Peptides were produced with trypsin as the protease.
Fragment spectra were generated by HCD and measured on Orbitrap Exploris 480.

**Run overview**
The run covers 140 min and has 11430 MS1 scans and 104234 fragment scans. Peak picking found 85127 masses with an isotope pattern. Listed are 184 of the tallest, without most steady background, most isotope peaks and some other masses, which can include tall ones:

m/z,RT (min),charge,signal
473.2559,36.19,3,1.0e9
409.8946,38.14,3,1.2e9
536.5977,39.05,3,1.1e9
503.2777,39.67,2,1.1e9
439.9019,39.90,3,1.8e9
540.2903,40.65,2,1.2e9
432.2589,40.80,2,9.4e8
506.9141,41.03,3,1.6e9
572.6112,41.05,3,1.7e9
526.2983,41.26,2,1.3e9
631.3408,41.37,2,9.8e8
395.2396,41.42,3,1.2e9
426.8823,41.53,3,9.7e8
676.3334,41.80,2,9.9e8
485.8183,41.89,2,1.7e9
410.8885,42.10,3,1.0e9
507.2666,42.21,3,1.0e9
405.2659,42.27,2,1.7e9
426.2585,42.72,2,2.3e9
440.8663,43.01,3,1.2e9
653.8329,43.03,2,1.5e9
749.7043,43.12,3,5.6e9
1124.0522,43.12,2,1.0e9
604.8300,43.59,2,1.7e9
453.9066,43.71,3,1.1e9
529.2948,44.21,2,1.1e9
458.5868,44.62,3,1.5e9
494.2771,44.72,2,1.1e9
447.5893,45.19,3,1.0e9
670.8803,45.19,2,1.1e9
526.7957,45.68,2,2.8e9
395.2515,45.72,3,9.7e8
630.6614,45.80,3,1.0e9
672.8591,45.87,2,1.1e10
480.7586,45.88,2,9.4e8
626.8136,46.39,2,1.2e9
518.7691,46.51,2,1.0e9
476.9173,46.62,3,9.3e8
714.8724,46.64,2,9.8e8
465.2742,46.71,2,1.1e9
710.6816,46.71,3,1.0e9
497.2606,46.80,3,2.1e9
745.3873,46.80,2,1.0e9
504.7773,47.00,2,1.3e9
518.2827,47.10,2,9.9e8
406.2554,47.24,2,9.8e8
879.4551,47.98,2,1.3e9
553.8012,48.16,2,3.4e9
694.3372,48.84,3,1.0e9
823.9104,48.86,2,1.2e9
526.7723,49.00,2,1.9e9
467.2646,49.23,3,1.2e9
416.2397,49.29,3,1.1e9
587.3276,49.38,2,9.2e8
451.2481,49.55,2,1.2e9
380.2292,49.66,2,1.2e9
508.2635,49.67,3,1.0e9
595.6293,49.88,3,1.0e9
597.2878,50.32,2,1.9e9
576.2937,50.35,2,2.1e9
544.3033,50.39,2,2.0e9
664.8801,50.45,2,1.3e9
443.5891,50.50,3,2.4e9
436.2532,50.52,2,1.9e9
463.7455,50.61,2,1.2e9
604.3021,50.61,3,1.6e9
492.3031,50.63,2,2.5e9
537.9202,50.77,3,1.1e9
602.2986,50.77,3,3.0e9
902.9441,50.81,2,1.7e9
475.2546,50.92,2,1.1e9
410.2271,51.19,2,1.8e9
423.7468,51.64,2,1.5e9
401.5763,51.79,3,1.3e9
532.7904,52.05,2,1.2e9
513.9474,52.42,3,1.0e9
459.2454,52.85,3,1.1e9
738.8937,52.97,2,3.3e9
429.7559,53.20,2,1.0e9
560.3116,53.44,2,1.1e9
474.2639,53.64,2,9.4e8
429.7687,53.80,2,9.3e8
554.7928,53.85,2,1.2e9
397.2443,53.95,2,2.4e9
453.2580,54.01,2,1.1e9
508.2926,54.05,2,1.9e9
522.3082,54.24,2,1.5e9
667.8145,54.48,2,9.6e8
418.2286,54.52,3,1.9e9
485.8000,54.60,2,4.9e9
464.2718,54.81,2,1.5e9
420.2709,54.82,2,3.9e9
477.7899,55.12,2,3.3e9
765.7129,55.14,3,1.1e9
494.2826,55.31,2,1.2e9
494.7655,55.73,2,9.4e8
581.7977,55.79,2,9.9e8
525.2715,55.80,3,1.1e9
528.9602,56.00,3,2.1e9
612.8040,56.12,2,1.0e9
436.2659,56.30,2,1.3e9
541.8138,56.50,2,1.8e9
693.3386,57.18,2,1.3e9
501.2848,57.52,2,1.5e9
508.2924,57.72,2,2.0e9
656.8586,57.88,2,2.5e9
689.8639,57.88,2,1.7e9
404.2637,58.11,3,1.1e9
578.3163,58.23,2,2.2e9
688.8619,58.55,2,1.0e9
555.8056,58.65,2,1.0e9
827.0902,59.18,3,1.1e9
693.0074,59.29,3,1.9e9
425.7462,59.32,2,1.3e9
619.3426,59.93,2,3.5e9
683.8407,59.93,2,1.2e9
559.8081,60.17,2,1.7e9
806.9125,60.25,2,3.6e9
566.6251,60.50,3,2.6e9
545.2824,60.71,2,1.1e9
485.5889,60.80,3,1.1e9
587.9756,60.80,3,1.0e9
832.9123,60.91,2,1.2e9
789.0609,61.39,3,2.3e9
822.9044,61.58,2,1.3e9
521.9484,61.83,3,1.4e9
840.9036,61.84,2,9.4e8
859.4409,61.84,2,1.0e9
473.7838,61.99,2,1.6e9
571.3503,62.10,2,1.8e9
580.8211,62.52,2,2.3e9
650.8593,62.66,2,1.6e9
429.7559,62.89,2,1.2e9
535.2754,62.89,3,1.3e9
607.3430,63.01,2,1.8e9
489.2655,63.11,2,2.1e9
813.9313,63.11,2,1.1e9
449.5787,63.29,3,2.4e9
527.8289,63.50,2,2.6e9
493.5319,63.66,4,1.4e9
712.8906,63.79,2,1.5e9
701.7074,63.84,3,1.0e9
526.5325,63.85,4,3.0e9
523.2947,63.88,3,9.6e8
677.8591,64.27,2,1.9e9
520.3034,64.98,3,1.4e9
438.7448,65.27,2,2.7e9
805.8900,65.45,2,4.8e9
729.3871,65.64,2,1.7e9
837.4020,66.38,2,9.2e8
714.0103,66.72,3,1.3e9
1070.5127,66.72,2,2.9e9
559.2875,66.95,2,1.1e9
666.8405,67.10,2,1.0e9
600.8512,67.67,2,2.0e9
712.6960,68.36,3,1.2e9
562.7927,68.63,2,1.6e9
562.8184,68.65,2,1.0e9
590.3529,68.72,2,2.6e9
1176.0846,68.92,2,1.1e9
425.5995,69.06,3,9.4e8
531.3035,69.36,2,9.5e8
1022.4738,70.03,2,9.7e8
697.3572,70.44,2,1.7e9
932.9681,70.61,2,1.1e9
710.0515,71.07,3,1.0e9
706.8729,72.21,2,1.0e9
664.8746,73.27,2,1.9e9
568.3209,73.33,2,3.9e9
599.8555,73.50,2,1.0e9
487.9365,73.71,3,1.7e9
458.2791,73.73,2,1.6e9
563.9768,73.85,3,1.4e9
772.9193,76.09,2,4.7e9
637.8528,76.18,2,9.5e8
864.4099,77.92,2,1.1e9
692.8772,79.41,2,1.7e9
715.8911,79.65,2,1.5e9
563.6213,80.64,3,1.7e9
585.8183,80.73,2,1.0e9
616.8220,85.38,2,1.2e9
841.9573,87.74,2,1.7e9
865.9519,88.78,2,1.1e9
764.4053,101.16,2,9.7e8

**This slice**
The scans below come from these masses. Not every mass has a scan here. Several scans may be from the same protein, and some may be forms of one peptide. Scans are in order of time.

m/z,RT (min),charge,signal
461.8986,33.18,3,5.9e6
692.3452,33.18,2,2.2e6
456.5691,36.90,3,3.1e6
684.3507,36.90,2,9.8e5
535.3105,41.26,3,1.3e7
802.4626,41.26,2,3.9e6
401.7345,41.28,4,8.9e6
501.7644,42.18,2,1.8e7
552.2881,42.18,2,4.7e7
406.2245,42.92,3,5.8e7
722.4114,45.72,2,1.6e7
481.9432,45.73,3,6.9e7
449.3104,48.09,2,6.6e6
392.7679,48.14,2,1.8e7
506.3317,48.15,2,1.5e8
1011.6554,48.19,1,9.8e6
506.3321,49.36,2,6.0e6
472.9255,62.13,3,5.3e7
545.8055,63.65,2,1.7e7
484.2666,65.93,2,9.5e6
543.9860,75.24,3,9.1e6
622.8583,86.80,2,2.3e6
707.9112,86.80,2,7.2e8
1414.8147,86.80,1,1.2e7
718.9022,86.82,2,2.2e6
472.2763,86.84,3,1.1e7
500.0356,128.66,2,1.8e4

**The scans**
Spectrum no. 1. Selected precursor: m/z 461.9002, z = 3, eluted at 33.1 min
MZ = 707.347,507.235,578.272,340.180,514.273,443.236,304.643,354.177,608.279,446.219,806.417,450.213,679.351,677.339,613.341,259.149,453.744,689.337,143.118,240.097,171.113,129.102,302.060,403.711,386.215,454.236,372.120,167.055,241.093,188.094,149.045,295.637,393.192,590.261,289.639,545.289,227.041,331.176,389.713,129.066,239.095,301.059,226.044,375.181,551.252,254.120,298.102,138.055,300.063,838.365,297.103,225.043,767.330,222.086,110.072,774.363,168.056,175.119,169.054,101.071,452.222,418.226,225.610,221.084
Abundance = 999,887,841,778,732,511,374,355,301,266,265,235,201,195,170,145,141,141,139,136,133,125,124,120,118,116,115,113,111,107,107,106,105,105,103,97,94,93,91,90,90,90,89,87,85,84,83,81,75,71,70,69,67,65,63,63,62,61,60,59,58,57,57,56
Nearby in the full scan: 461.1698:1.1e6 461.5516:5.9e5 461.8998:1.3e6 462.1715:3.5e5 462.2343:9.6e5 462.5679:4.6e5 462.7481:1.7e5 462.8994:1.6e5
Interpreted peaks: y1 +R (175.119), y5 (507.235), y5 2+ (254.120), y6 +A (578.272), y6 2+ (289.639), y7 +V (677.339), b4 (393.192), b5 +G (450.213), b5 2+ (225.610), b6 +T (551.252), b7 +G (608.279), b7 2+ (304.643), b8 +V (707.347), b8 2+ (354.177), b9 +V (806.417), b9 2+ (403.711), y4-CH4SO (386.215), y5-CH4SO (443.236), y6-CH4SO (514.273), y7-CH4SO (613.341), b4-H2O (375.181), b4-H2O 2+ (188.094), b7-H2O (590.261), b7-H2O 2+ (295.637), b8-H2O (689.337), a8 (679.351), int. AG-CO (101.071), int. AG (129.066), int. VA-CO (143.118), int. VA (171.113), imm(H) (110.072)
Shortlist: {"PASHGTGVVAGGAM[+15.9949]R": "99%"}
Protein: Small ribosomal subunit protein uS5 (rpsE, A0A3E4IQI7, Bacteroides intestinalis)

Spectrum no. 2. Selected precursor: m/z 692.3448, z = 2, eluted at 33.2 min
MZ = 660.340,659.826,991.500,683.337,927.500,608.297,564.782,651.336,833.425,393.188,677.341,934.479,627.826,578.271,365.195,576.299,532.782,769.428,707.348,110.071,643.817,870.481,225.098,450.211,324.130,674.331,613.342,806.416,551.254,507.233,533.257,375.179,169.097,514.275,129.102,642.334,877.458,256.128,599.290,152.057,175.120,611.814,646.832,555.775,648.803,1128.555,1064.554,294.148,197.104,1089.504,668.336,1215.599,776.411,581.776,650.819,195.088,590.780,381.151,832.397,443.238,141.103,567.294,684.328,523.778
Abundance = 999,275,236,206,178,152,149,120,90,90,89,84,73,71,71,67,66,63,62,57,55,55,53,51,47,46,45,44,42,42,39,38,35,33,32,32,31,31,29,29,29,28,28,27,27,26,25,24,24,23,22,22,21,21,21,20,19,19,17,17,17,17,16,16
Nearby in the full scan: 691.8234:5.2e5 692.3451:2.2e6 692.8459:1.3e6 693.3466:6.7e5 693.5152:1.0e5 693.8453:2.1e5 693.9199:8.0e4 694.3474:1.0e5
The same neutral mass as scan 1, at another charge and at about the same time. Shared peaks include scan 1's b5, b6, b8, b9, y1, y5, y6 and y7.
Interpreted peaks: y1 +R (175.120), y5 (507.233), y6 +A (578.271), y7 +V (677.341), y8 +V (776.411), y9 +G (833.425), y12 +HGT (1128.555), y12 2+ (564.782), y13 +S (1215.599), y13 2+ (608.297), y14 2+ +A (643.817), b2 +PA (169.097), b3 +S (256.128), b4 +H (393.188), b5 +G (450.211), b6 +T (551.254), b8 +GV (707.348), b9 +V (806.416), b10 +A (877.458), b11 +G (934.479), b12 +G (991.500), y5-CH4SO (443.238), y6-CH4SO (514.275), y7-CH4SO (613.342), y9-CH4SO (769.428), y10-CH4SO (870.481), y11-CH4SO (927.500), y12-CH4SO (1064.554), y12-CH4SO 2+ (532.782), y12-H2O 2+ (555.775), y13-CH4SO 2+ (576.299), y13-H2O 2+ (599.290), y14-CH4SO 2+ (611.814), b4-H2O (375.179), b6-H2O (533.257), a2 (141.103), a4 (365.195), p-CH4SO 2+ (660.340), p-H2O 2+ (683.337), int. HG (195.088), int. SH-CO (197.104), int. SH (225.098), imm(H) (110.071)
Shortlist: {"PASHGTGVVAGGAM[+15.9949]R": "99%"}
Protein: Small ribosomal subunit protein uS5 (rpsE, A0A3E4IQI7, Bacteroides intestinalis)

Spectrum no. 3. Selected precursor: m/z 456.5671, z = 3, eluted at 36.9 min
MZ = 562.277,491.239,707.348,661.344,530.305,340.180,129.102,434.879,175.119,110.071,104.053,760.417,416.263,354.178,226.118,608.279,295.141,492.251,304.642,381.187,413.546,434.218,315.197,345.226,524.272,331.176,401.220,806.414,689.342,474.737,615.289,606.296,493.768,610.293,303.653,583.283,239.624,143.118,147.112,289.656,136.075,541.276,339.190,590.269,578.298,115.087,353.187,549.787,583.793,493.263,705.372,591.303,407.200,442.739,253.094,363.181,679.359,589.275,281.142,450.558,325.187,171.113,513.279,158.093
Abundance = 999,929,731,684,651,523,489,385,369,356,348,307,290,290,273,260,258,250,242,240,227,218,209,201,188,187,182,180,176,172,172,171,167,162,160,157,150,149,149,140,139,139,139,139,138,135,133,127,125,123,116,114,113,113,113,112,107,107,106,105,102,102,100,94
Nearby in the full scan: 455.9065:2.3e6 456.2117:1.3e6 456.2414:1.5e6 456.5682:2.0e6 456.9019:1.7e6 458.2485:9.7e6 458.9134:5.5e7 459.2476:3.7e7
Relative to scan 2, this peptide measures about 16.00 Da lighter. Recurring here: scan 2's b8, b9 and y1. Moved by the same mass: scan 2's y5 to 491.239, y6 to 562.277, y7 to 661.344, y8 to 760.417.
Interpreted peaks: y1 +R (175.119), y4 +GAM (434.218), y5 +G (491.239), y6 +A (562.277), y7 +V (661.344), y7 2+ (331.176), y8 +V (760.417), b7 (608.279), b7 2+ (304.642), b8 +V (707.348), b8 2+ (354.178), b9 +V (806.414), y1-NH3 (158.093), b7-H2O (590.269), b8-H2O (689.342), p-H2O 3+ (450.558), int. VA-CO (143.118), int. VA (171.113), imm(M) (104.053), imm(H) (110.071)
Shortlist: {"PASHGTGVVAGGAMR": "90%"}
Protein: Small ribosomal subunit protein uS5 (rpsE, A0A3E4IQI7, Bacteroides intestinalis)

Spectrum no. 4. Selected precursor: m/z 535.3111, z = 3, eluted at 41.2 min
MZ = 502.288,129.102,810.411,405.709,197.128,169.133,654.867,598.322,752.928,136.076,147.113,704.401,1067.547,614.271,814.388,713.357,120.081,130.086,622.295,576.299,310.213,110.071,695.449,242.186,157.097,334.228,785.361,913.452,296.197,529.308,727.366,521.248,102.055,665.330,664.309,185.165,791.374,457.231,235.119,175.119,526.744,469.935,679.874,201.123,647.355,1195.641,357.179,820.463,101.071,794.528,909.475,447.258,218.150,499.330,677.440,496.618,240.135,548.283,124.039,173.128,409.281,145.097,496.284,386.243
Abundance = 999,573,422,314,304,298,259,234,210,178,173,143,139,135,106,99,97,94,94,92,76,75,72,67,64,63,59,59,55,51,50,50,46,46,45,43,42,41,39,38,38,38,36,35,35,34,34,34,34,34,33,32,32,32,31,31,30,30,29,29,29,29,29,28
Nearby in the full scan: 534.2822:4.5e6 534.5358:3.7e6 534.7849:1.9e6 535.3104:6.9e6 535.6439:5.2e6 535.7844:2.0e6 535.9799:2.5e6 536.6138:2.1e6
Interpreted peaks: y1 +K (147.113), y2 +A (218.150), y4 +QT (447.258), y5 +E (576.299), y6 +H (713.357), y6 2+ (357.179), y7 +P (810.411), y7 2+ (405.709), y8 +V (909.475), y10 +GT (1067.547), y11 +K (1195.641), y11 2+ (598.322), y12 2+ +L (654.867), y13 2+ +V (704.401), y13 3+ (469.935), y14 2+ +P (752.928), y14 3+ (502.288), b2 +VP (197.128), b3 +V (296.197), b4 +L (409.281), b7 +KGT (695.449), y1-H2O (129.102), y1-NH3 (130.086), y2-NH3 (201.123), b7-H2O (677.440), a2 (169.133), p-H2O 3+ (529.308), int. PH (235.119), int. LK (242.186), int. PVL (310.213), int. KGTV (386.243), int. PHEQTA (664.309), imm(Q) (101.071), imm(E) (102.055), imm(H) (110.071)
Shortlist: {"VPVLKGTVPHEQTAK": "99%"}
Protein: Small ribosomal subunit protein uS5 (rpsE, A0A3E4IQI7, Bacteroides intestinalis)

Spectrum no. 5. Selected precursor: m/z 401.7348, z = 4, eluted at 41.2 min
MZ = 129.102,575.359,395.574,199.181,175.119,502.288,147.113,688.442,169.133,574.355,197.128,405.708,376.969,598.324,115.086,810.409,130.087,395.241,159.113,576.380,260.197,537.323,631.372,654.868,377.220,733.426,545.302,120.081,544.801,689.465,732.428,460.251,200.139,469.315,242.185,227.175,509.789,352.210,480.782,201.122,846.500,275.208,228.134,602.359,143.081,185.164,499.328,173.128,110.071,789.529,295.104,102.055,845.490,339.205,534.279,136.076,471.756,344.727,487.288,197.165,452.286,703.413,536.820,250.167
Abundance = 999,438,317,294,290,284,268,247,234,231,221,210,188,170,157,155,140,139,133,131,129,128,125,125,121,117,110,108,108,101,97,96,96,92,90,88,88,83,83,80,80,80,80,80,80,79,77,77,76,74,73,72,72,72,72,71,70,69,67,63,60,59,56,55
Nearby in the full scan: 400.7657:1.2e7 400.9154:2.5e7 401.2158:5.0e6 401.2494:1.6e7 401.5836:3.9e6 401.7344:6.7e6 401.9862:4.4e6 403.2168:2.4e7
Same neutral mass as scan 4, in a different charge state and at about the same time. The peaks in common include that scan's b2, y1, y7, y7 2+, y11 2+, y12 2+ and y14 3+.
Interpreted peaks: y1 +K (147.113), y7 (810.409), y7 2+ (405.708), y10 2+ +GTV (534.279), y11 2+ +K (598.324), y12 2+ +L (654.868), y14 3+ +PV (502.288), y14 4+ (376.969), b2 +VP (197.128), y1-H2O (129.102), y1-NH3 (130.087), y2-H2O (200.139), y2-NH3 (201.122), a2 (169.133), imm(E) (102.055), imm(H) (110.071), y14 4+ isotope (377.220)
Shortlist: {"VPVLKGTVPHEQTAK": "99%"}
Protein: Small ribosomal subunit protein uS5 (rpsE, A0A3E4IQI7, Bacteroides intestinalis)

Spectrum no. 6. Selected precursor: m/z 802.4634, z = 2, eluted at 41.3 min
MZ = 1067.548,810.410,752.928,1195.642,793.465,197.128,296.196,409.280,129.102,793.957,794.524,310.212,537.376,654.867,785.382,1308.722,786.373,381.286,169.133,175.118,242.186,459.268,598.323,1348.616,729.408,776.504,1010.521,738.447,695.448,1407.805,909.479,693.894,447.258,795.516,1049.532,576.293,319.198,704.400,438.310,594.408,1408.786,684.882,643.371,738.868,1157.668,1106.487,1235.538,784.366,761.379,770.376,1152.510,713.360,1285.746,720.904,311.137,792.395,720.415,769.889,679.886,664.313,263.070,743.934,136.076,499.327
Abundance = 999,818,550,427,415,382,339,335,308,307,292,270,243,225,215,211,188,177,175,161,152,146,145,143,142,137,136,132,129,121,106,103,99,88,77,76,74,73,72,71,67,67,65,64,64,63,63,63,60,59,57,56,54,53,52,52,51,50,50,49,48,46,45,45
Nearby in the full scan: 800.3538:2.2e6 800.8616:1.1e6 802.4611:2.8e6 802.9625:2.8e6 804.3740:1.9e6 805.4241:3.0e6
The same neutral mass as scan 4, in a different charge state and at about the same time. The peaks in common include scan 4's y7, y8, y10, y11, y11 2+, y12 2+, y13 2+ and y14 2+.
Interpreted peaks: y3 +TAK (319.198), y4 +Q (447.258), y5 +E (576.293), y6 +H (713.360), y7 +P (810.410), y8 +V (909.479), y9 +T (1010.521), y10 +G (1067.548), y11 +K (1195.642), y11 2+ (598.323), y12 +L (1308.722), y12 2+ (654.867), y13 +V (1407.805), y13 2+ (704.400), y14 2+ +P (752.928), b2 +VP (197.128), b3 +V (296.196), b4 +L (409.280), b5 +K (537.376), b7 +GT (695.448), b11 (1157.668), b12 2+ +Q (643.371), b13 2+ +T (693.894), b14 2+ +A (729.408), y1-H2O (129.102), y7-H2O (792.395), y10-H2O (1049.532), b8-H2O (776.504), b13-H2O 2+ (684.882), b14-NH3 2+ (720.904), a2 (169.133), a4 (381.286), p-H2O 2+ (793.465), p-NH3 2+ (793.957), int. LK (242.186), int. PVL (310.212), int. PVLK (438.310)
Shortlist: {"VPVLKGTVPHEQTAK": "99%"}
Protein: Small ribosomal subunit protein uS5 (rpsE, A0A3E4IQI7, Bacteroides intestinalis)

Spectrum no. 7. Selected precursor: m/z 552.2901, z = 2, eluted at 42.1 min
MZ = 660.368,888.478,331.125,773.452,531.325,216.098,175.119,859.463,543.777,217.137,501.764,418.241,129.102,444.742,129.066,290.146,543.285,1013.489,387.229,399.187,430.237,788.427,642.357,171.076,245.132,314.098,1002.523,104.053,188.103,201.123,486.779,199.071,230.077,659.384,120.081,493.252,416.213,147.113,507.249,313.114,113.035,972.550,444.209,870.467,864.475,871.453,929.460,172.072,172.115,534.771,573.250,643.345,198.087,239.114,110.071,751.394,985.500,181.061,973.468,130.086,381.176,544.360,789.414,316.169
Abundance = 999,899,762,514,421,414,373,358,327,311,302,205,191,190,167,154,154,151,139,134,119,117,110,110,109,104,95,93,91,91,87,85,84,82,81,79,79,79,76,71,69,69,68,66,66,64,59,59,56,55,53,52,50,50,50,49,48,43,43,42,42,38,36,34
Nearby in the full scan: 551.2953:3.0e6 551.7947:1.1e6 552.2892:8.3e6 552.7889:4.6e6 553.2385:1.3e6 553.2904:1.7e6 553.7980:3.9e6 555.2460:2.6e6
Interpreted peaks: y1 +R (175.119), y2 +D (290.146), y3 +K (418.241), y4 +L (531.325), y5 +E (660.368), y6 +I (773.452), y6 2+ (387.229), y7 +D (888.478), y7 2+ (444.742), y8 +N (1002.523), y8 2+ (501.764), b2 +TN (216.098), b3 +D (331.125), b4 +I (444.209), b5 +E (573.250), b8 +LKD (929.460), y5-H2O (642.357), y5-NH3 (643.345), y7-H2O (870.467), y7-NH3 (871.453), y8-NH3 (985.500), y8-NH3 2+ (493.252), b2-H2O (198.087), b2-NH3 (199.071), b3-H2O (313.114), b3-NH3 (314.098), a2 (188.103), a4 (416.213), p-H2O 2+ (543.285), p-NH3 2+ (543.777), int. ND (230.077)
Shortlist: {"TNDIELKDR": "85%", "TNDLELKDR": "10%"}
The sequence fits with Ile and with Leu.
Protein: Small ribosomal subunit protein uS5 (rpsE, A0A3E4IQI7, Bacteroides intestinalis)

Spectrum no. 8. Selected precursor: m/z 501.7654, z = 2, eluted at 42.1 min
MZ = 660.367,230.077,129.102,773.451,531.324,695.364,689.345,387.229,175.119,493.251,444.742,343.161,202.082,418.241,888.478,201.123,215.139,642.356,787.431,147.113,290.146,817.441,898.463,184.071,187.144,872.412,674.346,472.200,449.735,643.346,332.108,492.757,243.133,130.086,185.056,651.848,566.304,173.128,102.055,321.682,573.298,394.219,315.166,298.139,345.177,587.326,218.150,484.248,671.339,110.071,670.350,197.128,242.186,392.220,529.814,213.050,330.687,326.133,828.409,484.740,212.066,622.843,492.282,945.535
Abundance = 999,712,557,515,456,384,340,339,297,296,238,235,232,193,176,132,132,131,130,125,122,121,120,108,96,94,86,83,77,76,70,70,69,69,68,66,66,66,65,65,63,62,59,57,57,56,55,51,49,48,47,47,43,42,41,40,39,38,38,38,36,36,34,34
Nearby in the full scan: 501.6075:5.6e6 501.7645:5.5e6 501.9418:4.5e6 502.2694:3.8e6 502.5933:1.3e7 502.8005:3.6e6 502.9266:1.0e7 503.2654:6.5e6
Compared with scan 7, the neutral mass is about 101.05 Da lighter. The two peak together, so the shorter may have broken off the longer in the ion source. The peaks in common include scan 7's y2, y3, y4, y5, y6, y6 2+, y7 and y7 2+. Shifted by that mass: that scan's b3 to 230.077 (b2 here), b4 to 343.161 (b3 here), b5 to 472.200 (b4 here), b8 to 828.409 (b7 here).
Interpreted peaks: y1 +R (175.119), y2 +D (290.146), y3 +K (418.241), y4 +L (531.324), y5 +E (660.367), y5 2+ (330.687), y6 +I (773.451), y6 2+ (387.229), y7 +D (888.478), y7 2+ (444.742), b2 +ND (230.077), b3 +I (343.161), b4 +E (472.200), b7 +LKD (828.409), y5-H2O (642.356), y5-NH3 (643.346), y5-H2O 2+ (321.682), b2-H2O (212.066), b2-NH3 (213.050), b3-NH3 (326.133), a2 (202.082), a3 (315.166), p-H2O 2+ (492.757), p-NH3 2+ (493.251), int. IE-CO (215.139), int. LK (242.186), int. IE (243.133), imm(E) (102.055)
Shortlist: {"NDIELKDR": "85%", "NDLELKDR": "10%"}
The sequence fits with Ile and with Leu.
Protein: Small ribosomal subunit protein uS5 (rpsE, A0A3E4IQI7, Bacteroides intestinalis)

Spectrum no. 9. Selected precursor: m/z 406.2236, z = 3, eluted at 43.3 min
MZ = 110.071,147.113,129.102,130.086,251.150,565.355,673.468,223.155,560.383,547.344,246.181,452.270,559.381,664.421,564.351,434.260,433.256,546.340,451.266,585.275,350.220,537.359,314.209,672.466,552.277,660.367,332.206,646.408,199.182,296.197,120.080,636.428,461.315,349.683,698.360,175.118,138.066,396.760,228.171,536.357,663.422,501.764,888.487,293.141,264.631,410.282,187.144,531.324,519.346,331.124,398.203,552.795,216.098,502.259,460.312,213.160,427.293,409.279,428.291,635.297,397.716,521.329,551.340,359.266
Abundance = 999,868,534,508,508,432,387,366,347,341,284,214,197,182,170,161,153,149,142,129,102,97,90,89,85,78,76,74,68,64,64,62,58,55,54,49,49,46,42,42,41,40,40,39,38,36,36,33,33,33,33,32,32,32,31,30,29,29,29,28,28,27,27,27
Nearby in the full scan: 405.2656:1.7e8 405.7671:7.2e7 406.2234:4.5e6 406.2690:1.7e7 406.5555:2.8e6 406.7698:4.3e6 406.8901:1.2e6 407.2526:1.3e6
Against scan 7, the neutral mass is about 113.08 Da heavier. Recurring here: scan 7's y1, y4, y5 and y8 2+.
Interpreted peaks: y1 +R (175.118), y4 +LKD (531.324), y5 +E (660.367), y8 2+ +NDI (501.764), a2 (187.144)
Shortlist: {"ITNDIELKDR": "90%"}
Protein: Small ribosomal subunit protein uS5 (rpsE, A0A3E4IQI7, Bacteroides intestinalis)
Likely co-fragmented peptide: HLVTIVK/2 at m/z 405.27, with y1 (147.113), y2 (246.181), b2 (251.150), b3 (350.220), y3 (359.266), b4 (451.266), y4 (460.312), y5 (559.381), b5 (564.351), b6 (663.422), y6 (672.466)

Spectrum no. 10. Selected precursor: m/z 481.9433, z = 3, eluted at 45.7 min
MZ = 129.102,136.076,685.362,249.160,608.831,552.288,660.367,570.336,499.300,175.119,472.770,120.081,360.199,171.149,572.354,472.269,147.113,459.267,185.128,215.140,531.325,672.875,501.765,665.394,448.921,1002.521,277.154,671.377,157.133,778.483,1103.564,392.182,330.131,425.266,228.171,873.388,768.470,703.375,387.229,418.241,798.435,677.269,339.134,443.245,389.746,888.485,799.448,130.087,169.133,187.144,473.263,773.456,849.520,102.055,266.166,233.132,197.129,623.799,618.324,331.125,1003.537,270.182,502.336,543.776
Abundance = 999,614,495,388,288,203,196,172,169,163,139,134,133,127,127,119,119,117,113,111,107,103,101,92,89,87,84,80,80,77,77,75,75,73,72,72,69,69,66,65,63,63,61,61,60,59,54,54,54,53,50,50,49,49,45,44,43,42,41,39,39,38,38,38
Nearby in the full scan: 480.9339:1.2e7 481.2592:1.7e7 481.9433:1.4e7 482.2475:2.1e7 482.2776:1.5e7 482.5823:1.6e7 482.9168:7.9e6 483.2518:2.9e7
Relative to scan 9, this peptide measures about 227.16 Da heavier. Shared peaks include scan 9's y1, y4, y5 and y8 2+.
Interpreted peaks: y1 +R (175.119), y3 +KD (418.241), y4 +L (531.325), y4 2+ (266.166), y5 +E (660.367), y6 +I (773.456), y6 2+ (387.229), y7 +D (888.485), y8 +N (1002.521), y8 2+ (501.765), y9 +T (1103.564), y9 2+ (552.288), y10 2+ +I (608.831), y11 2+ +K (672.875), y11 3+ (448.921), b2 +VK (228.171), b6 (671.377), y9-NH3 2+ (543.776), int. TND (331.125), imm(E) (102.055)
Shortlist: {"VKITNDIELKDR": "99%"}
Protein: Small ribosomal subunit protein uS5 (rpsE, A0A3E4IQI7, Bacteroides intestinalis)
Likely co-fragmented peptide: RGDM[+15.9949]NSPVLVGGAR/3 at m/z 482.25, with y4 (360.199), y5 (459.267), y6 (572.354), b6 (677.269), y8 (768.470), b8 (873.388)

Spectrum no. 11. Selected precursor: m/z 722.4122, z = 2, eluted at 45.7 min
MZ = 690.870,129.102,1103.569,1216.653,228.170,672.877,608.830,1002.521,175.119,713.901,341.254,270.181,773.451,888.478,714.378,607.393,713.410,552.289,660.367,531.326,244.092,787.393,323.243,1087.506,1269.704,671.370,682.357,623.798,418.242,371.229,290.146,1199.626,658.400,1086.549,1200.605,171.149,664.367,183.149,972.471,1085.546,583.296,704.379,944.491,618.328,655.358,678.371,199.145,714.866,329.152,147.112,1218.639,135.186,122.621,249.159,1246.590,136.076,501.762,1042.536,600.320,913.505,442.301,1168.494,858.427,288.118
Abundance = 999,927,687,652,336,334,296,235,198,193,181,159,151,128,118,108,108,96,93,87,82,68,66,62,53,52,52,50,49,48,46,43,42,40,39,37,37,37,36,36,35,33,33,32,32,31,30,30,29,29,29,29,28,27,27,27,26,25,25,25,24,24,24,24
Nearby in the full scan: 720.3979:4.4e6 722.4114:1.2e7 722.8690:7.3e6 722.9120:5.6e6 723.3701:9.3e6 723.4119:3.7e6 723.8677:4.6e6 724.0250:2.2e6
Same neutral mass as scan 10, in a different charge state and at about the same time. Recurring here: scan 10's y6, y7, y8, y8 2+, y9, y9 2+, y10 2+ and y11 2+.
Interpreted peaks: y1 +R (175.119), y2 +D (290.146), y3 +K (418.242), y4 +L (531.326), y5 +E (660.367), y6 +I (773.451), y7 +D (888.478), y8 +N (1002.521), y8 2+ (501.762), y9 +T (1103.569), y9 2+ (552.289), y10 +I (1216.653), y10 2+ (608.830), y11 2+ +K (672.877), b2 +VK (228.170), b3 +I (341.254), b4 +T (442.301), b6 +ND (671.370), b8 +IE (913.505), b11 +LKD (1269.704), y9-NH3 (1086.549), y10-NH3 (1199.626), y10-NH3 2+ (600.320), y11-NH3 2+ (664.367), b3-H2O (323.243), p-H2O 2+ (713.410), p-NH3 2+ (713.901), int. ELK (371.229)
Shortlist: {"VKITNDIELKDR": "99%"}
Protein: Small ribosomal subunit protein uS5 (rpsE, A0A3E4IQI7, Bacteroides intestinalis)

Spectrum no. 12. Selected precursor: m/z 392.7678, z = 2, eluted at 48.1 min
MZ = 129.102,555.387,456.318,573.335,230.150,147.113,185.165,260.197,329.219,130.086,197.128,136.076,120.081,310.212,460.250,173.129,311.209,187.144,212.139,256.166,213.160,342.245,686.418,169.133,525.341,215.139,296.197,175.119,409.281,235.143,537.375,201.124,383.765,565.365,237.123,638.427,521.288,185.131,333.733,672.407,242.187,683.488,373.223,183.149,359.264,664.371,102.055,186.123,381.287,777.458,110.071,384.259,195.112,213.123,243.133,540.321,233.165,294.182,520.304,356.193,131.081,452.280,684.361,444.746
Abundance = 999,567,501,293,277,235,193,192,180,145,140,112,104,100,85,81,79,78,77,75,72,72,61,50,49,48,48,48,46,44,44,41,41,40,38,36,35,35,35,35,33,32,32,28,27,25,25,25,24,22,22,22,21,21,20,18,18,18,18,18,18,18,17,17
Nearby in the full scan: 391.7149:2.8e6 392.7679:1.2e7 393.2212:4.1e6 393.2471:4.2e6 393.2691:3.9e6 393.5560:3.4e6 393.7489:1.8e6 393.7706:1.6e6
Interpreted peaks: y1 +K (147.113), y2 +L (260.197), y3 +V (359.264), y4 +P (456.318), y5 +V (555.387), y6 +K (683.488), y6 2+ (342.245), b2 +TK (230.150), b3 +V (329.219), b5 +PV (525.341), b6 +L (638.427), y1-H2O (129.102), y1-NH3 (130.086), y2-H2O (242.187), y6-NH3 2+ (333.733), b2-H2O (212.139), b2-NH3 (213.123), b3-H2O (311.209), p-H2O 2+ (383.765), p-NH3 2+ (384.259), int. VP-CO (169.133), int. VL-CO (185.165), int. VP (197.128), int. VL (213.160), int. VPV (296.197), int. PVL (310.212), int. VPVL (409.281)
Shortlist: {"TKVPVLK": "99%"}
Protein: Small ribosomal subunit protein uS5 (rpsE, A0A3E4IQI7, Bacteroides intestinalis)

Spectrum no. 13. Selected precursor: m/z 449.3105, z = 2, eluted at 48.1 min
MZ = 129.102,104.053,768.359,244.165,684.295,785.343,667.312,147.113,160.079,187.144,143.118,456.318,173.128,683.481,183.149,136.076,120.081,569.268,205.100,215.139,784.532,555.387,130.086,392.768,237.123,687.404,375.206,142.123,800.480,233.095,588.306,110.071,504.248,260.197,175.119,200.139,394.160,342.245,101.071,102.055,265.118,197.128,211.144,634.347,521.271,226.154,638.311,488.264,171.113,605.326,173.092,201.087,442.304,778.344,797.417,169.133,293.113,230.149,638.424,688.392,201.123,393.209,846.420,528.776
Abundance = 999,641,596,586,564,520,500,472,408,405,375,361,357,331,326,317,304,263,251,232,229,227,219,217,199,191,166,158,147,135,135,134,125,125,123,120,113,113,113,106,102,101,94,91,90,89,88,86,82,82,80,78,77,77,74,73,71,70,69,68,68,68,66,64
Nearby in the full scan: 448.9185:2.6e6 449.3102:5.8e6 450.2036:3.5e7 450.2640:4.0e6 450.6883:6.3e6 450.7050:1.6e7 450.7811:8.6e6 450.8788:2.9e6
Against scan 12, this peptide measures about 113.09 Da heavier. Shared peaks include scan 12's y1, y2, y4, y5, y6 and y6 2+. Shifted by that mass: scan 12's b3 to 442.304 (b4 here), b5 to 638.424 (b6 here).
Interpreted peaks: y1 +K (147.113), y2 +L (260.197), y4 +PV (456.318), y5 +V (555.387), y6 +K (683.481), y6 2+ (342.245), y7 +T (784.532), y7 2+ (392.768), b2 +LT (215.139), b4 +KV (442.304), b6 +PV (638.424), y1-H2O (129.102), y1-NH3 (130.086), b2-H2O (197.128), a2 (187.144)
Shortlist: {"LTKVPVLK": "99%"}
Protein: Small ribosomal subunit protein uS5 (rpsE, A0A3E4IQI7, Bacteroides intestinalis)

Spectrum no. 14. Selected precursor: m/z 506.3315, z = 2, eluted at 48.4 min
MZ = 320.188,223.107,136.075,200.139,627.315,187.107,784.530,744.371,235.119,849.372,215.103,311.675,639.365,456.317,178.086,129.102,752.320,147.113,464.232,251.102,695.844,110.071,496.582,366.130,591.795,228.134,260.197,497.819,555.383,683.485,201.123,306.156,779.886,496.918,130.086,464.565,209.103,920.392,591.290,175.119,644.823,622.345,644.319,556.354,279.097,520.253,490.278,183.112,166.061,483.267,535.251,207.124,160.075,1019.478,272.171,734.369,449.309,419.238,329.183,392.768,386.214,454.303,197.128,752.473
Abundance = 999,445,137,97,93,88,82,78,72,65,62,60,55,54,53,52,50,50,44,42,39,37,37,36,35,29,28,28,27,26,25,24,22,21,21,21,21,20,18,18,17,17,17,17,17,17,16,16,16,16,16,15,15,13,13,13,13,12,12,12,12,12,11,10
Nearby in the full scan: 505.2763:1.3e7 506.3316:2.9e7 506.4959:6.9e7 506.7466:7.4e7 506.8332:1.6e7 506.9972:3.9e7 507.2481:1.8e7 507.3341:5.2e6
Relative to scan 13, this peptide measures about 114.04 Da heavier. The peaks in common include scan 13's y1, y2, y4, y5, y6, y7 and y7 2+. Moved by the same mass: scan 13's b2 to 329.183 (b3 here), b4 to 556.354 (b5 here), b6 to 752.473 (b7 here).
Interpreted peaks: y1 +K (147.113), y2 +L (260.197), y4 +PV (456.317), y5 +V (555.383), y6 +K (683.485), y7 +T (784.530), y7 2+ (392.768), y8 2+ +L (449.309), b2 +NL (228.134), b3 +T (329.183), b5 +KV (556.354), b7 +PV (752.473), y1-H2O (129.102), y1-NH3 (130.086), a2 (200.139), p-NH3 2+ (497.819)
Shortlist: {"NLTKVPVLK": "90%"}
Protein: Small ribosomal subunit protein uS5 (rpsE, A0A3E4IQI7, Bacteroides intestinalis)

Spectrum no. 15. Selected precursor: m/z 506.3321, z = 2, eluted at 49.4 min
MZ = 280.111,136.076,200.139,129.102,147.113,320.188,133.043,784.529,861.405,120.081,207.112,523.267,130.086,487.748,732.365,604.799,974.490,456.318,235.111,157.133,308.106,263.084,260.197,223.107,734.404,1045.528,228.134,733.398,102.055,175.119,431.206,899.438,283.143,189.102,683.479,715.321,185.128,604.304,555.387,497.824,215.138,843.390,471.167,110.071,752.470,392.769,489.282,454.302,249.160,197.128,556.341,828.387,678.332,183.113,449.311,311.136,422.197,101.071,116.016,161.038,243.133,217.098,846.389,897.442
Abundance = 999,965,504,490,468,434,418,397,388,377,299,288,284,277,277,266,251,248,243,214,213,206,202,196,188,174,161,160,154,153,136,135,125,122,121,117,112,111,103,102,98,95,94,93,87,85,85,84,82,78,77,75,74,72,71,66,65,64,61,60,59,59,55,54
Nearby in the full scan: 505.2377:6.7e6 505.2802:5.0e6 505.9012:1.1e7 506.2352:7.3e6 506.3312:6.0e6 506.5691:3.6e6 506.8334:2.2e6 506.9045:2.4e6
The same precursor as scan 14. The peaks in common include scan 14's y1, y2, y4, y5, y6, y7, y7 2+ and y8 2+.
Interpreted peaks: y1 +K (147.113), y2 +L (260.197), y4 +PV (456.318), y5 +V (555.387), y6 +K (683.479), y7 +T (784.529), y7 2+ (392.769), y8 2+ +L (449.311), b2 +NL (228.134), b5 +TKV (556.341), b7 +PV (752.470), y1-H2O (129.102), y1-NH3 (130.086), a2 (200.139)
Shortlist: {"NLTKVPVLK": "99%"}
Protein: Small ribosomal subunit protein uS5 (rpsE, A0A3E4IQI7, Bacteroides intestinalis)
Likely co-fragmented peptide: C[+57.0215]FYALEQDRADK/3 at m/z 505.90, with b2 (308.106), b3 (471.167), y4 (489.282), y5 (604.304), y6 (732.365), y7 (861.405), y8 (974.490), y9 (1045.528)

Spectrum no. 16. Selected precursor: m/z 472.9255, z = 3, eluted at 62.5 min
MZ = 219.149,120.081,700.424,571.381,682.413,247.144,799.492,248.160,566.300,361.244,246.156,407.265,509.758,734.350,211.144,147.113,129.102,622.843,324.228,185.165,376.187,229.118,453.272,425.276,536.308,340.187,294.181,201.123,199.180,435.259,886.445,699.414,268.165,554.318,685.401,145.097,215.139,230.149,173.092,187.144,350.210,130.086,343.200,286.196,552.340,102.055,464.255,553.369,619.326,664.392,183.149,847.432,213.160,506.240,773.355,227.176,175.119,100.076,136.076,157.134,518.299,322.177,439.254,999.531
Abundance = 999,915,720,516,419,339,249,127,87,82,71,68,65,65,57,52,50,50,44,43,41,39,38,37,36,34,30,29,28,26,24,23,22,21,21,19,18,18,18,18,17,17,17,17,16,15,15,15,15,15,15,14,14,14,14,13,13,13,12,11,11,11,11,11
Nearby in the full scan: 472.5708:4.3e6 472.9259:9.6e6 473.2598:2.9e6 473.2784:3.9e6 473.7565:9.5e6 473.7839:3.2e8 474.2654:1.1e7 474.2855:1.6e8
Interpreted peaks: y1 +R (175.119), y2 +A (246.156), y9 2+ (509.758), y10 2+ +L (566.300), y11 2+ +I (622.843), b2 +AT (173.092), b3-H2O (268.165), a2 (145.097), imm(E) (102.055)
Shortlist: {"ATILALGEMRDAR": "90%"}
Protein: Small ribosomal subunit protein uS5 (rpsE, A0A3E4IQI7, Bacteroides intestinalis)
Likely co-fragmented peptide: FVEPLITK/2 at m/z 473.78, with y1 (147.113), b2 (247.144), y2 (248.160), y3 (361.244), b3 (376.187), y5 (571.381), y6 (700.424), y7 (799.492)

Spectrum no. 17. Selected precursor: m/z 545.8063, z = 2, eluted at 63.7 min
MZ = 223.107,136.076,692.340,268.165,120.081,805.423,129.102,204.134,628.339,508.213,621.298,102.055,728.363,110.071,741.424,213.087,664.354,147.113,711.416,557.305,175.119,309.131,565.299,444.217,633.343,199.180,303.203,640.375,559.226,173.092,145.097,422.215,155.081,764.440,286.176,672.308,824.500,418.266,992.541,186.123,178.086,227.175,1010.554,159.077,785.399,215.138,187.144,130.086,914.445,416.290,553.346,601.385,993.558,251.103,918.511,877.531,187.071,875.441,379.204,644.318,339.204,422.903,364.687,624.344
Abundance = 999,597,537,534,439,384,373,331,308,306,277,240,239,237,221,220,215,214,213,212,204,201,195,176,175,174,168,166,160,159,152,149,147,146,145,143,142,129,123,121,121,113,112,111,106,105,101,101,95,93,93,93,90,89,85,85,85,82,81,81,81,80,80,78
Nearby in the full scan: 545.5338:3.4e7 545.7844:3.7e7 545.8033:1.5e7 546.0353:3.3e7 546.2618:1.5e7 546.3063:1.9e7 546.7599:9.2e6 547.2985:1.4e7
Interpreted peaks: y1 +R (175.119), y4 +GEM[+15.9949] (508.213), y5 +L (621.298), y6 +A (692.340), y7 +L (805.423), y8 +I (918.511), b2 +AT (173.092), b3 +I (286.176), y4-CH4SO (444.217), y5-CH4SO (557.305), y6-CH4SO (628.339), y7-CH4SO (741.424), b2-H2O (155.081), b3-H2O (268.165), a2 (145.097), imm(E) (102.055)
Shortlist: {"ATILALGEM[+15.9949]R": "90%"}
Protein: Small ribosomal subunit protein uS5 (rpsE, A0A3E4IQI7, Bacteroides intestinalis)

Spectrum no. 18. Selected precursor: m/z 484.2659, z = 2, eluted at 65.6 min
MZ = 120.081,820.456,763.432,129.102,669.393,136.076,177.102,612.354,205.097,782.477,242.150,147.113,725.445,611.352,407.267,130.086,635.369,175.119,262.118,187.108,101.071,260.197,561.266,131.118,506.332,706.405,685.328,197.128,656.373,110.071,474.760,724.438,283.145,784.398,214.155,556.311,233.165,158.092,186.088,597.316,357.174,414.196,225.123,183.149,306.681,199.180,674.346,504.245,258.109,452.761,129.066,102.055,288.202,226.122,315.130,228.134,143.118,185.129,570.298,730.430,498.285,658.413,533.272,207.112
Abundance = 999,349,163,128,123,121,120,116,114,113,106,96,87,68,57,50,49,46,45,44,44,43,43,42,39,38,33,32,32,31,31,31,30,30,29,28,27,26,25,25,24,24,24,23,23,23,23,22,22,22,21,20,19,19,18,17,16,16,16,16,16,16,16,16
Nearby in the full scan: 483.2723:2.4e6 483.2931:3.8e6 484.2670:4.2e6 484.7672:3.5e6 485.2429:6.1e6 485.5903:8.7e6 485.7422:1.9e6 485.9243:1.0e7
Interpreted peaks: y1 +K (147.113), y2 +I (260.197), y3 +F (407.267), y4 +V (506.332), y5 +E (635.369), y7 +GA (763.432), y8 +G (820.456), b2 +FG (205.097), b3 +G (262.118), b6 +AEV (561.266), y1-H2O (129.102), y1-NH3 (130.086), a2 (177.102), a6 (533.272), int. GA-CO (101.071), int. GA (129.066), int. GGA (186.088), int. GAE (258.109), int. GGAE (315.130), int. GAEV (357.174), imm(E) (102.055), imm(F) (120.081)
Shortlist: {"FGGAEVFIK": "99%"}
Protein: Small ribosomal subunit protein uS5 (rpsE, A0A3E4IQI7, Bacteroides intestinalis)

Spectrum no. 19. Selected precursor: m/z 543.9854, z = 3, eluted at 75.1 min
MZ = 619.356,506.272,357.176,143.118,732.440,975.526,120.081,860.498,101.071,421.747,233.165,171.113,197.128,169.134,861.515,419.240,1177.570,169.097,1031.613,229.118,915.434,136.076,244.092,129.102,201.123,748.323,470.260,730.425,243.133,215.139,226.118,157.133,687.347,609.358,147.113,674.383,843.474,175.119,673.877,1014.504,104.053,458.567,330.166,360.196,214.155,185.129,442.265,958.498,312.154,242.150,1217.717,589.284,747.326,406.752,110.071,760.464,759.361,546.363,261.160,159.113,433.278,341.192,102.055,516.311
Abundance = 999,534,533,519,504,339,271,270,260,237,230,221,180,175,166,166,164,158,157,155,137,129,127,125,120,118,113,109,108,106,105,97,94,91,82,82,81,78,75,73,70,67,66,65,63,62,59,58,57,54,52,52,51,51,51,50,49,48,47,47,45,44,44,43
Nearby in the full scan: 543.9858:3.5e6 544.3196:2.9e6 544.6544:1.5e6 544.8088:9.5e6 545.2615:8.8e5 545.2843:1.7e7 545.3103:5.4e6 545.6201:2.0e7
Interpreted peaks: y1 +K (147.113), y4 +AKS (433.278), y5 +L (546.363), y7 +DV (760.464), y8 +T (861.515), y10 +GI (1031.613), y10 2+ (516.311), y12 +SV (1217.717), y12 2+ (609.358), y13 2+ +E (673.877), y14 2+ +L (730.425), b2 +AV (171.113), y1-H2O (129.102), a2 (143.118), imm(E) (102.055), y13 2+ isotope (674.383)
Shortlist: {"AVLESVGITDVLAKSK": "99%"}
Protein: Small ribosomal subunit protein uS5 (rpsE, A0A3E4IQI7, Bacteroides intestinalis)
Likely co-fragmented peptide: IDQIISPFR/2 at m/z 544.81, with y1 (175.119), b2 (229.118), b3 (357.176), y3 (419.240), b4 (470.260), y4 (506.272), y5 (619.356), y6 (732.440), y7 (860.498), y8 (975.526)

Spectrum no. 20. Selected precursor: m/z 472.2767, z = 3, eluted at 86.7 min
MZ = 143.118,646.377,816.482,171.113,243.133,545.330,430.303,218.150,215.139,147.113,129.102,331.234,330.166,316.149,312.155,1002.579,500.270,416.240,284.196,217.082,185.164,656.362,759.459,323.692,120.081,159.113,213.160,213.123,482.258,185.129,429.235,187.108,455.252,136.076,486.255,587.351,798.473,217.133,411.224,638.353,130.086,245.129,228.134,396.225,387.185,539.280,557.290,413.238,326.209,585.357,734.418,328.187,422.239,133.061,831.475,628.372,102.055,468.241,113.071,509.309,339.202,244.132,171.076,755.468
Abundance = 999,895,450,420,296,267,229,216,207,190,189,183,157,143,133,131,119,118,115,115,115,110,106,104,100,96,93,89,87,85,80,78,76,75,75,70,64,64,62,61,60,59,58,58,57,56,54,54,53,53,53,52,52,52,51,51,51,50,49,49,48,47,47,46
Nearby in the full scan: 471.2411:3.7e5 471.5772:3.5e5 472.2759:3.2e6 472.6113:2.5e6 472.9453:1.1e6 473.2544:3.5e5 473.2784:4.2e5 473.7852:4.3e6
Relative to scan 19, the neutral mass is about 215.13 Da lighter. Shared peaks include scan 19's b2 and y1. Moved by the same mass: that scan's y4 to 218.150 (y2 here), y5 to 331.234 (y3 here), y7 to 545.330 (y5 here), y8 to 646.377 (y6 here), y10 to 816.482 (y8 here).
Interpreted peaks: y1 +K (147.113), y2 +A (218.150), y3 +L (331.234), y4 +V (430.303), y5 +D (545.330), y6 +T (646.377), y6 2+ (323.692), y7 +I (759.459), y8 +G (816.482), y10 +SV (1002.579), b2 +AV (171.113), b3 +L (284.196), b4 +E (413.238), b5 +S (500.270), b7 +VG (656.362), y1-H2O (129.102), y1-NH3 (130.086), y6-H2O (628.372), y8-H2O (798.473), b5-H2O (482.258), b7-H2O (638.353), a2 (143.118), int. SV-CO (159.113), int. LA (185.129), int. VL-CO (185.164), int. SV (187.108), int. VL (213.160), int. IT (215.139), int. ES (217.082), int. LE (243.133), int. LES-H2O (312.155), int. ESV (316.149), int. DVL (328.187), int. LES (330.166), int. GITD (387.185), int. VLES (429.235), imm(E) (102.055)
Shortlist: {"AVLESVGITDVLAK": "99%"}
Protein: Small ribosomal subunit protein uS5 (rpsE, A0A3E4IQI7, Bacteroides intestinalis)

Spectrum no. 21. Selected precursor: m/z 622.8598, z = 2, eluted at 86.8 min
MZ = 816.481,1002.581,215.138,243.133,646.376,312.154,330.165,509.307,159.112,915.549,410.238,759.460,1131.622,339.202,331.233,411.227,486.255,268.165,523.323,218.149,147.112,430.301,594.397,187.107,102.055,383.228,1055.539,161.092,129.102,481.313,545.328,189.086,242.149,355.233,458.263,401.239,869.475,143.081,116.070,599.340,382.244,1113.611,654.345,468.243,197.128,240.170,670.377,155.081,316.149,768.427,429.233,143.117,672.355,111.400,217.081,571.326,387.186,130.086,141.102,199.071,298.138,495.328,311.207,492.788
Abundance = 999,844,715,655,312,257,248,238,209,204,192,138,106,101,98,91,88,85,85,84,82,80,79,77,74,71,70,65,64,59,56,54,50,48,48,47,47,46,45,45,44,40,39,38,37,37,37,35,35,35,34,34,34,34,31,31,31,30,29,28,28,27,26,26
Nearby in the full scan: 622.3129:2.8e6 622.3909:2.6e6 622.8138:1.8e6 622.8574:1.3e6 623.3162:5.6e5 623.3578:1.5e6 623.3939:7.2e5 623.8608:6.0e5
Against scan 20, this peptide measures about 170.10 Da lighter. The two peak together, so the shorter may have broken off the longer in the ion source. Shared peaks include that scan's y2, y3, y4, y5, y6, y7, y8 and y10. Shifted by that mass: scan 20's b4 to 243.133 (b2 here), b5 to 330.165 (b3 here), b7 to 486.255 (b5 here).
Interpreted peaks: y1 +K (147.112), y2 +A (218.149), y3 +L (331.233), y4 +V (430.301), y5 +D (545.328), y6 +T (646.376), y7 +I (759.460), y8 +G (816.481), y9 +V (915.549), y10 +S (1002.581), y11 +E (1131.622), b2 +LE (243.133), b3 +S (330.165), b4 +V (429.233), b5 +G (486.255), b6 +I (599.340), y1-H2O (129.102), y1-NH3 (130.086), y10-H2O 2+ (492.788), y11-H2O (1113.611), b3-H2O (312.154), b4-H2O (411.227), b5-H2O (468.243), a2 (215.138), a4 (401.239), a5 (458.263), int. SV-CO (159.112), int. SV (187.107), int. ES-CO (189.086), int. ES-H2O (199.071), int. ES (217.081), int. ESV-H2O (298.138), int. ESV (316.149), int. GITD (387.186), imm(E) (102.055)
Shortlist: {"LESVGITDVLAK": "99%"}
Protein: Small ribosomal subunit protein uS5 (rpsE, A0A3E4IQI7, Bacteroides intestinalis)

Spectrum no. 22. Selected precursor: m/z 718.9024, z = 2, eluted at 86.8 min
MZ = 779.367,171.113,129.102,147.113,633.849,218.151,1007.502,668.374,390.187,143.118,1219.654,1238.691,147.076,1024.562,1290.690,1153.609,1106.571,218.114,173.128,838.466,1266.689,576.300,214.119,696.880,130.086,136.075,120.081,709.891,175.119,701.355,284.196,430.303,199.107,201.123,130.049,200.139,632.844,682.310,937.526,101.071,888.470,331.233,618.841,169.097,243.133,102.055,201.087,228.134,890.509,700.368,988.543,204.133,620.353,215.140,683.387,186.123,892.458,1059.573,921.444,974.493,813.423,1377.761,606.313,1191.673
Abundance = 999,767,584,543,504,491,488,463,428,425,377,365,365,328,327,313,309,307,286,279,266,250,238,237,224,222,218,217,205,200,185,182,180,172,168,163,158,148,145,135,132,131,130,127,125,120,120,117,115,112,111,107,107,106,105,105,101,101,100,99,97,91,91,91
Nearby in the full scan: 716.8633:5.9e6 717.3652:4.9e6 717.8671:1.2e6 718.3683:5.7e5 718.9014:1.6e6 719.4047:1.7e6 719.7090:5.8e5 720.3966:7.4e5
Relative to scan 20, the neutral mass is about 21.98 Da heavier. Recurring here: scan 20's b2, b3, y1, y2, y3 and y4. Moved by the same mass: that scan's y8 to 838.466, y10 to 1024.562.
Interpreted peaks: y1 +K (147.113), y2 +A (218.151), y3 +L (331.233), y4 +V (430.303), y8 (838.466), y9 +V (937.526), y10 +S (1024.562), y11 +E (1153.609), y12 +L (1266.689), y12 2+ (633.849), y13 2+ +V (683.387), b2 +AV (171.113), b3 +L (284.196), b10 (1007.502), b11 +V (1106.571), b12 +L (1219.654), b13 +A (1290.690), y1-H2O (129.102), y1-NH3 (130.086), y2-H2O (200.139), y2-NH3 (201.123), a2 (143.118), p-H2O 2+ (709.891), int. IT (215.140), int. LE (243.133), imm(E) (102.055)
Shortlist: {"AVLESVGITDVLAK and a sodium ion in place of a proton (+21.982 Da), position not fixed by the fragments": "90%"}
Protein: Small ribosomal subunit protein uS5 (rpsE, A0A3E4IQI7, Bacteroides intestinalis)

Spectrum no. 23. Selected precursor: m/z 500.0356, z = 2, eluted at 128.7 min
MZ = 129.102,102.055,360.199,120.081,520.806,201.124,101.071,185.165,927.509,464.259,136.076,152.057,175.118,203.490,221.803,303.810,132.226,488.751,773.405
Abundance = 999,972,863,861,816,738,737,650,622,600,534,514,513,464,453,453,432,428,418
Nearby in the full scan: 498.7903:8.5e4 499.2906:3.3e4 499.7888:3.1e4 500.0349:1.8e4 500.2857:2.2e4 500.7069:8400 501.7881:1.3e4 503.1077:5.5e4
Interpreted peaks: none made
Shortlist: unknown

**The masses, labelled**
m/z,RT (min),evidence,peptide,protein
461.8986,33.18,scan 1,PASHGTGVVAGGAM[+15.9949]R,rpsE
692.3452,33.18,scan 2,PASHGTGVVAGGAM[+15.9949]R,rpsE
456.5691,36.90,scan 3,PASHGTGVVAGGAMR,rpsE
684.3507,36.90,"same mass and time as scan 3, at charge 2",PASHGTGVVAGGAMR,rpsE
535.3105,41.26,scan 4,VPVLKGTVPHEQTAK,rpsE
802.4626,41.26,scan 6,VPVLKGTVPHEQTAK,rpsE
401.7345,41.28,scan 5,VPVLKGTVPHEQTAK,rpsE
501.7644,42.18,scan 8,NDIELKDR,rpsE
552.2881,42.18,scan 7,TNDIELKDR,rpsE
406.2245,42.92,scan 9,ITNDIELKDR,rpsE
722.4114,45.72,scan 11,VKITNDIELKDR,rpsE
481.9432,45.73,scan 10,VKITNDIELKDR,rpsE
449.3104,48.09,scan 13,LTKVPVLK,rpsE
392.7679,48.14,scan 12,TKVPVLK,rpsE
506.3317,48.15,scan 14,NLTKVPVLK,rpsE
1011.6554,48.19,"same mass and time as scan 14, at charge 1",NLTKVPVLK,rpsE
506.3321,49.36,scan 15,NLTKVPVLK,rpsE
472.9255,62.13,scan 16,ATILALGEMRDAR,rpsE
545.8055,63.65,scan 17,ATILALGEM[+15.9949]R,rpsE
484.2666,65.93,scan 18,FGGAEVFIK,rpsE
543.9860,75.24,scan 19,AVLESVGITDVLAKSK,rpsE
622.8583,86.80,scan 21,LESVGITDVLAK,rpsE
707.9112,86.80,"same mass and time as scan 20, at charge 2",AVLESVGITDVLAK,rpsE
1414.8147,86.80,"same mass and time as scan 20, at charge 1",AVLESVGITDVLAK,rpsE
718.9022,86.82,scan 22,AVLESVGITDVLAK with a sodium ion in place of a proton (+21.982 Da) (unlocalised),rpsE
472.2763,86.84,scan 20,AVLESVGITDVLAK,rpsE
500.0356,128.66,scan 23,unknown,-

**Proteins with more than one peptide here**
- Scans 1, 2, 3, 4, 5, 6, 7, 8, 9, 10, 11, 12, 13, 14, 15, 16, 17, 18, 19, 20, 21 and 22: 15 peptides of Small ribosomal subunit protein uS5 (rpsE, A0A3E4IQI7, Bacteroides intestinalis). These scans cover residues 8-19, 75-133 and 144-156 of its 172 residues.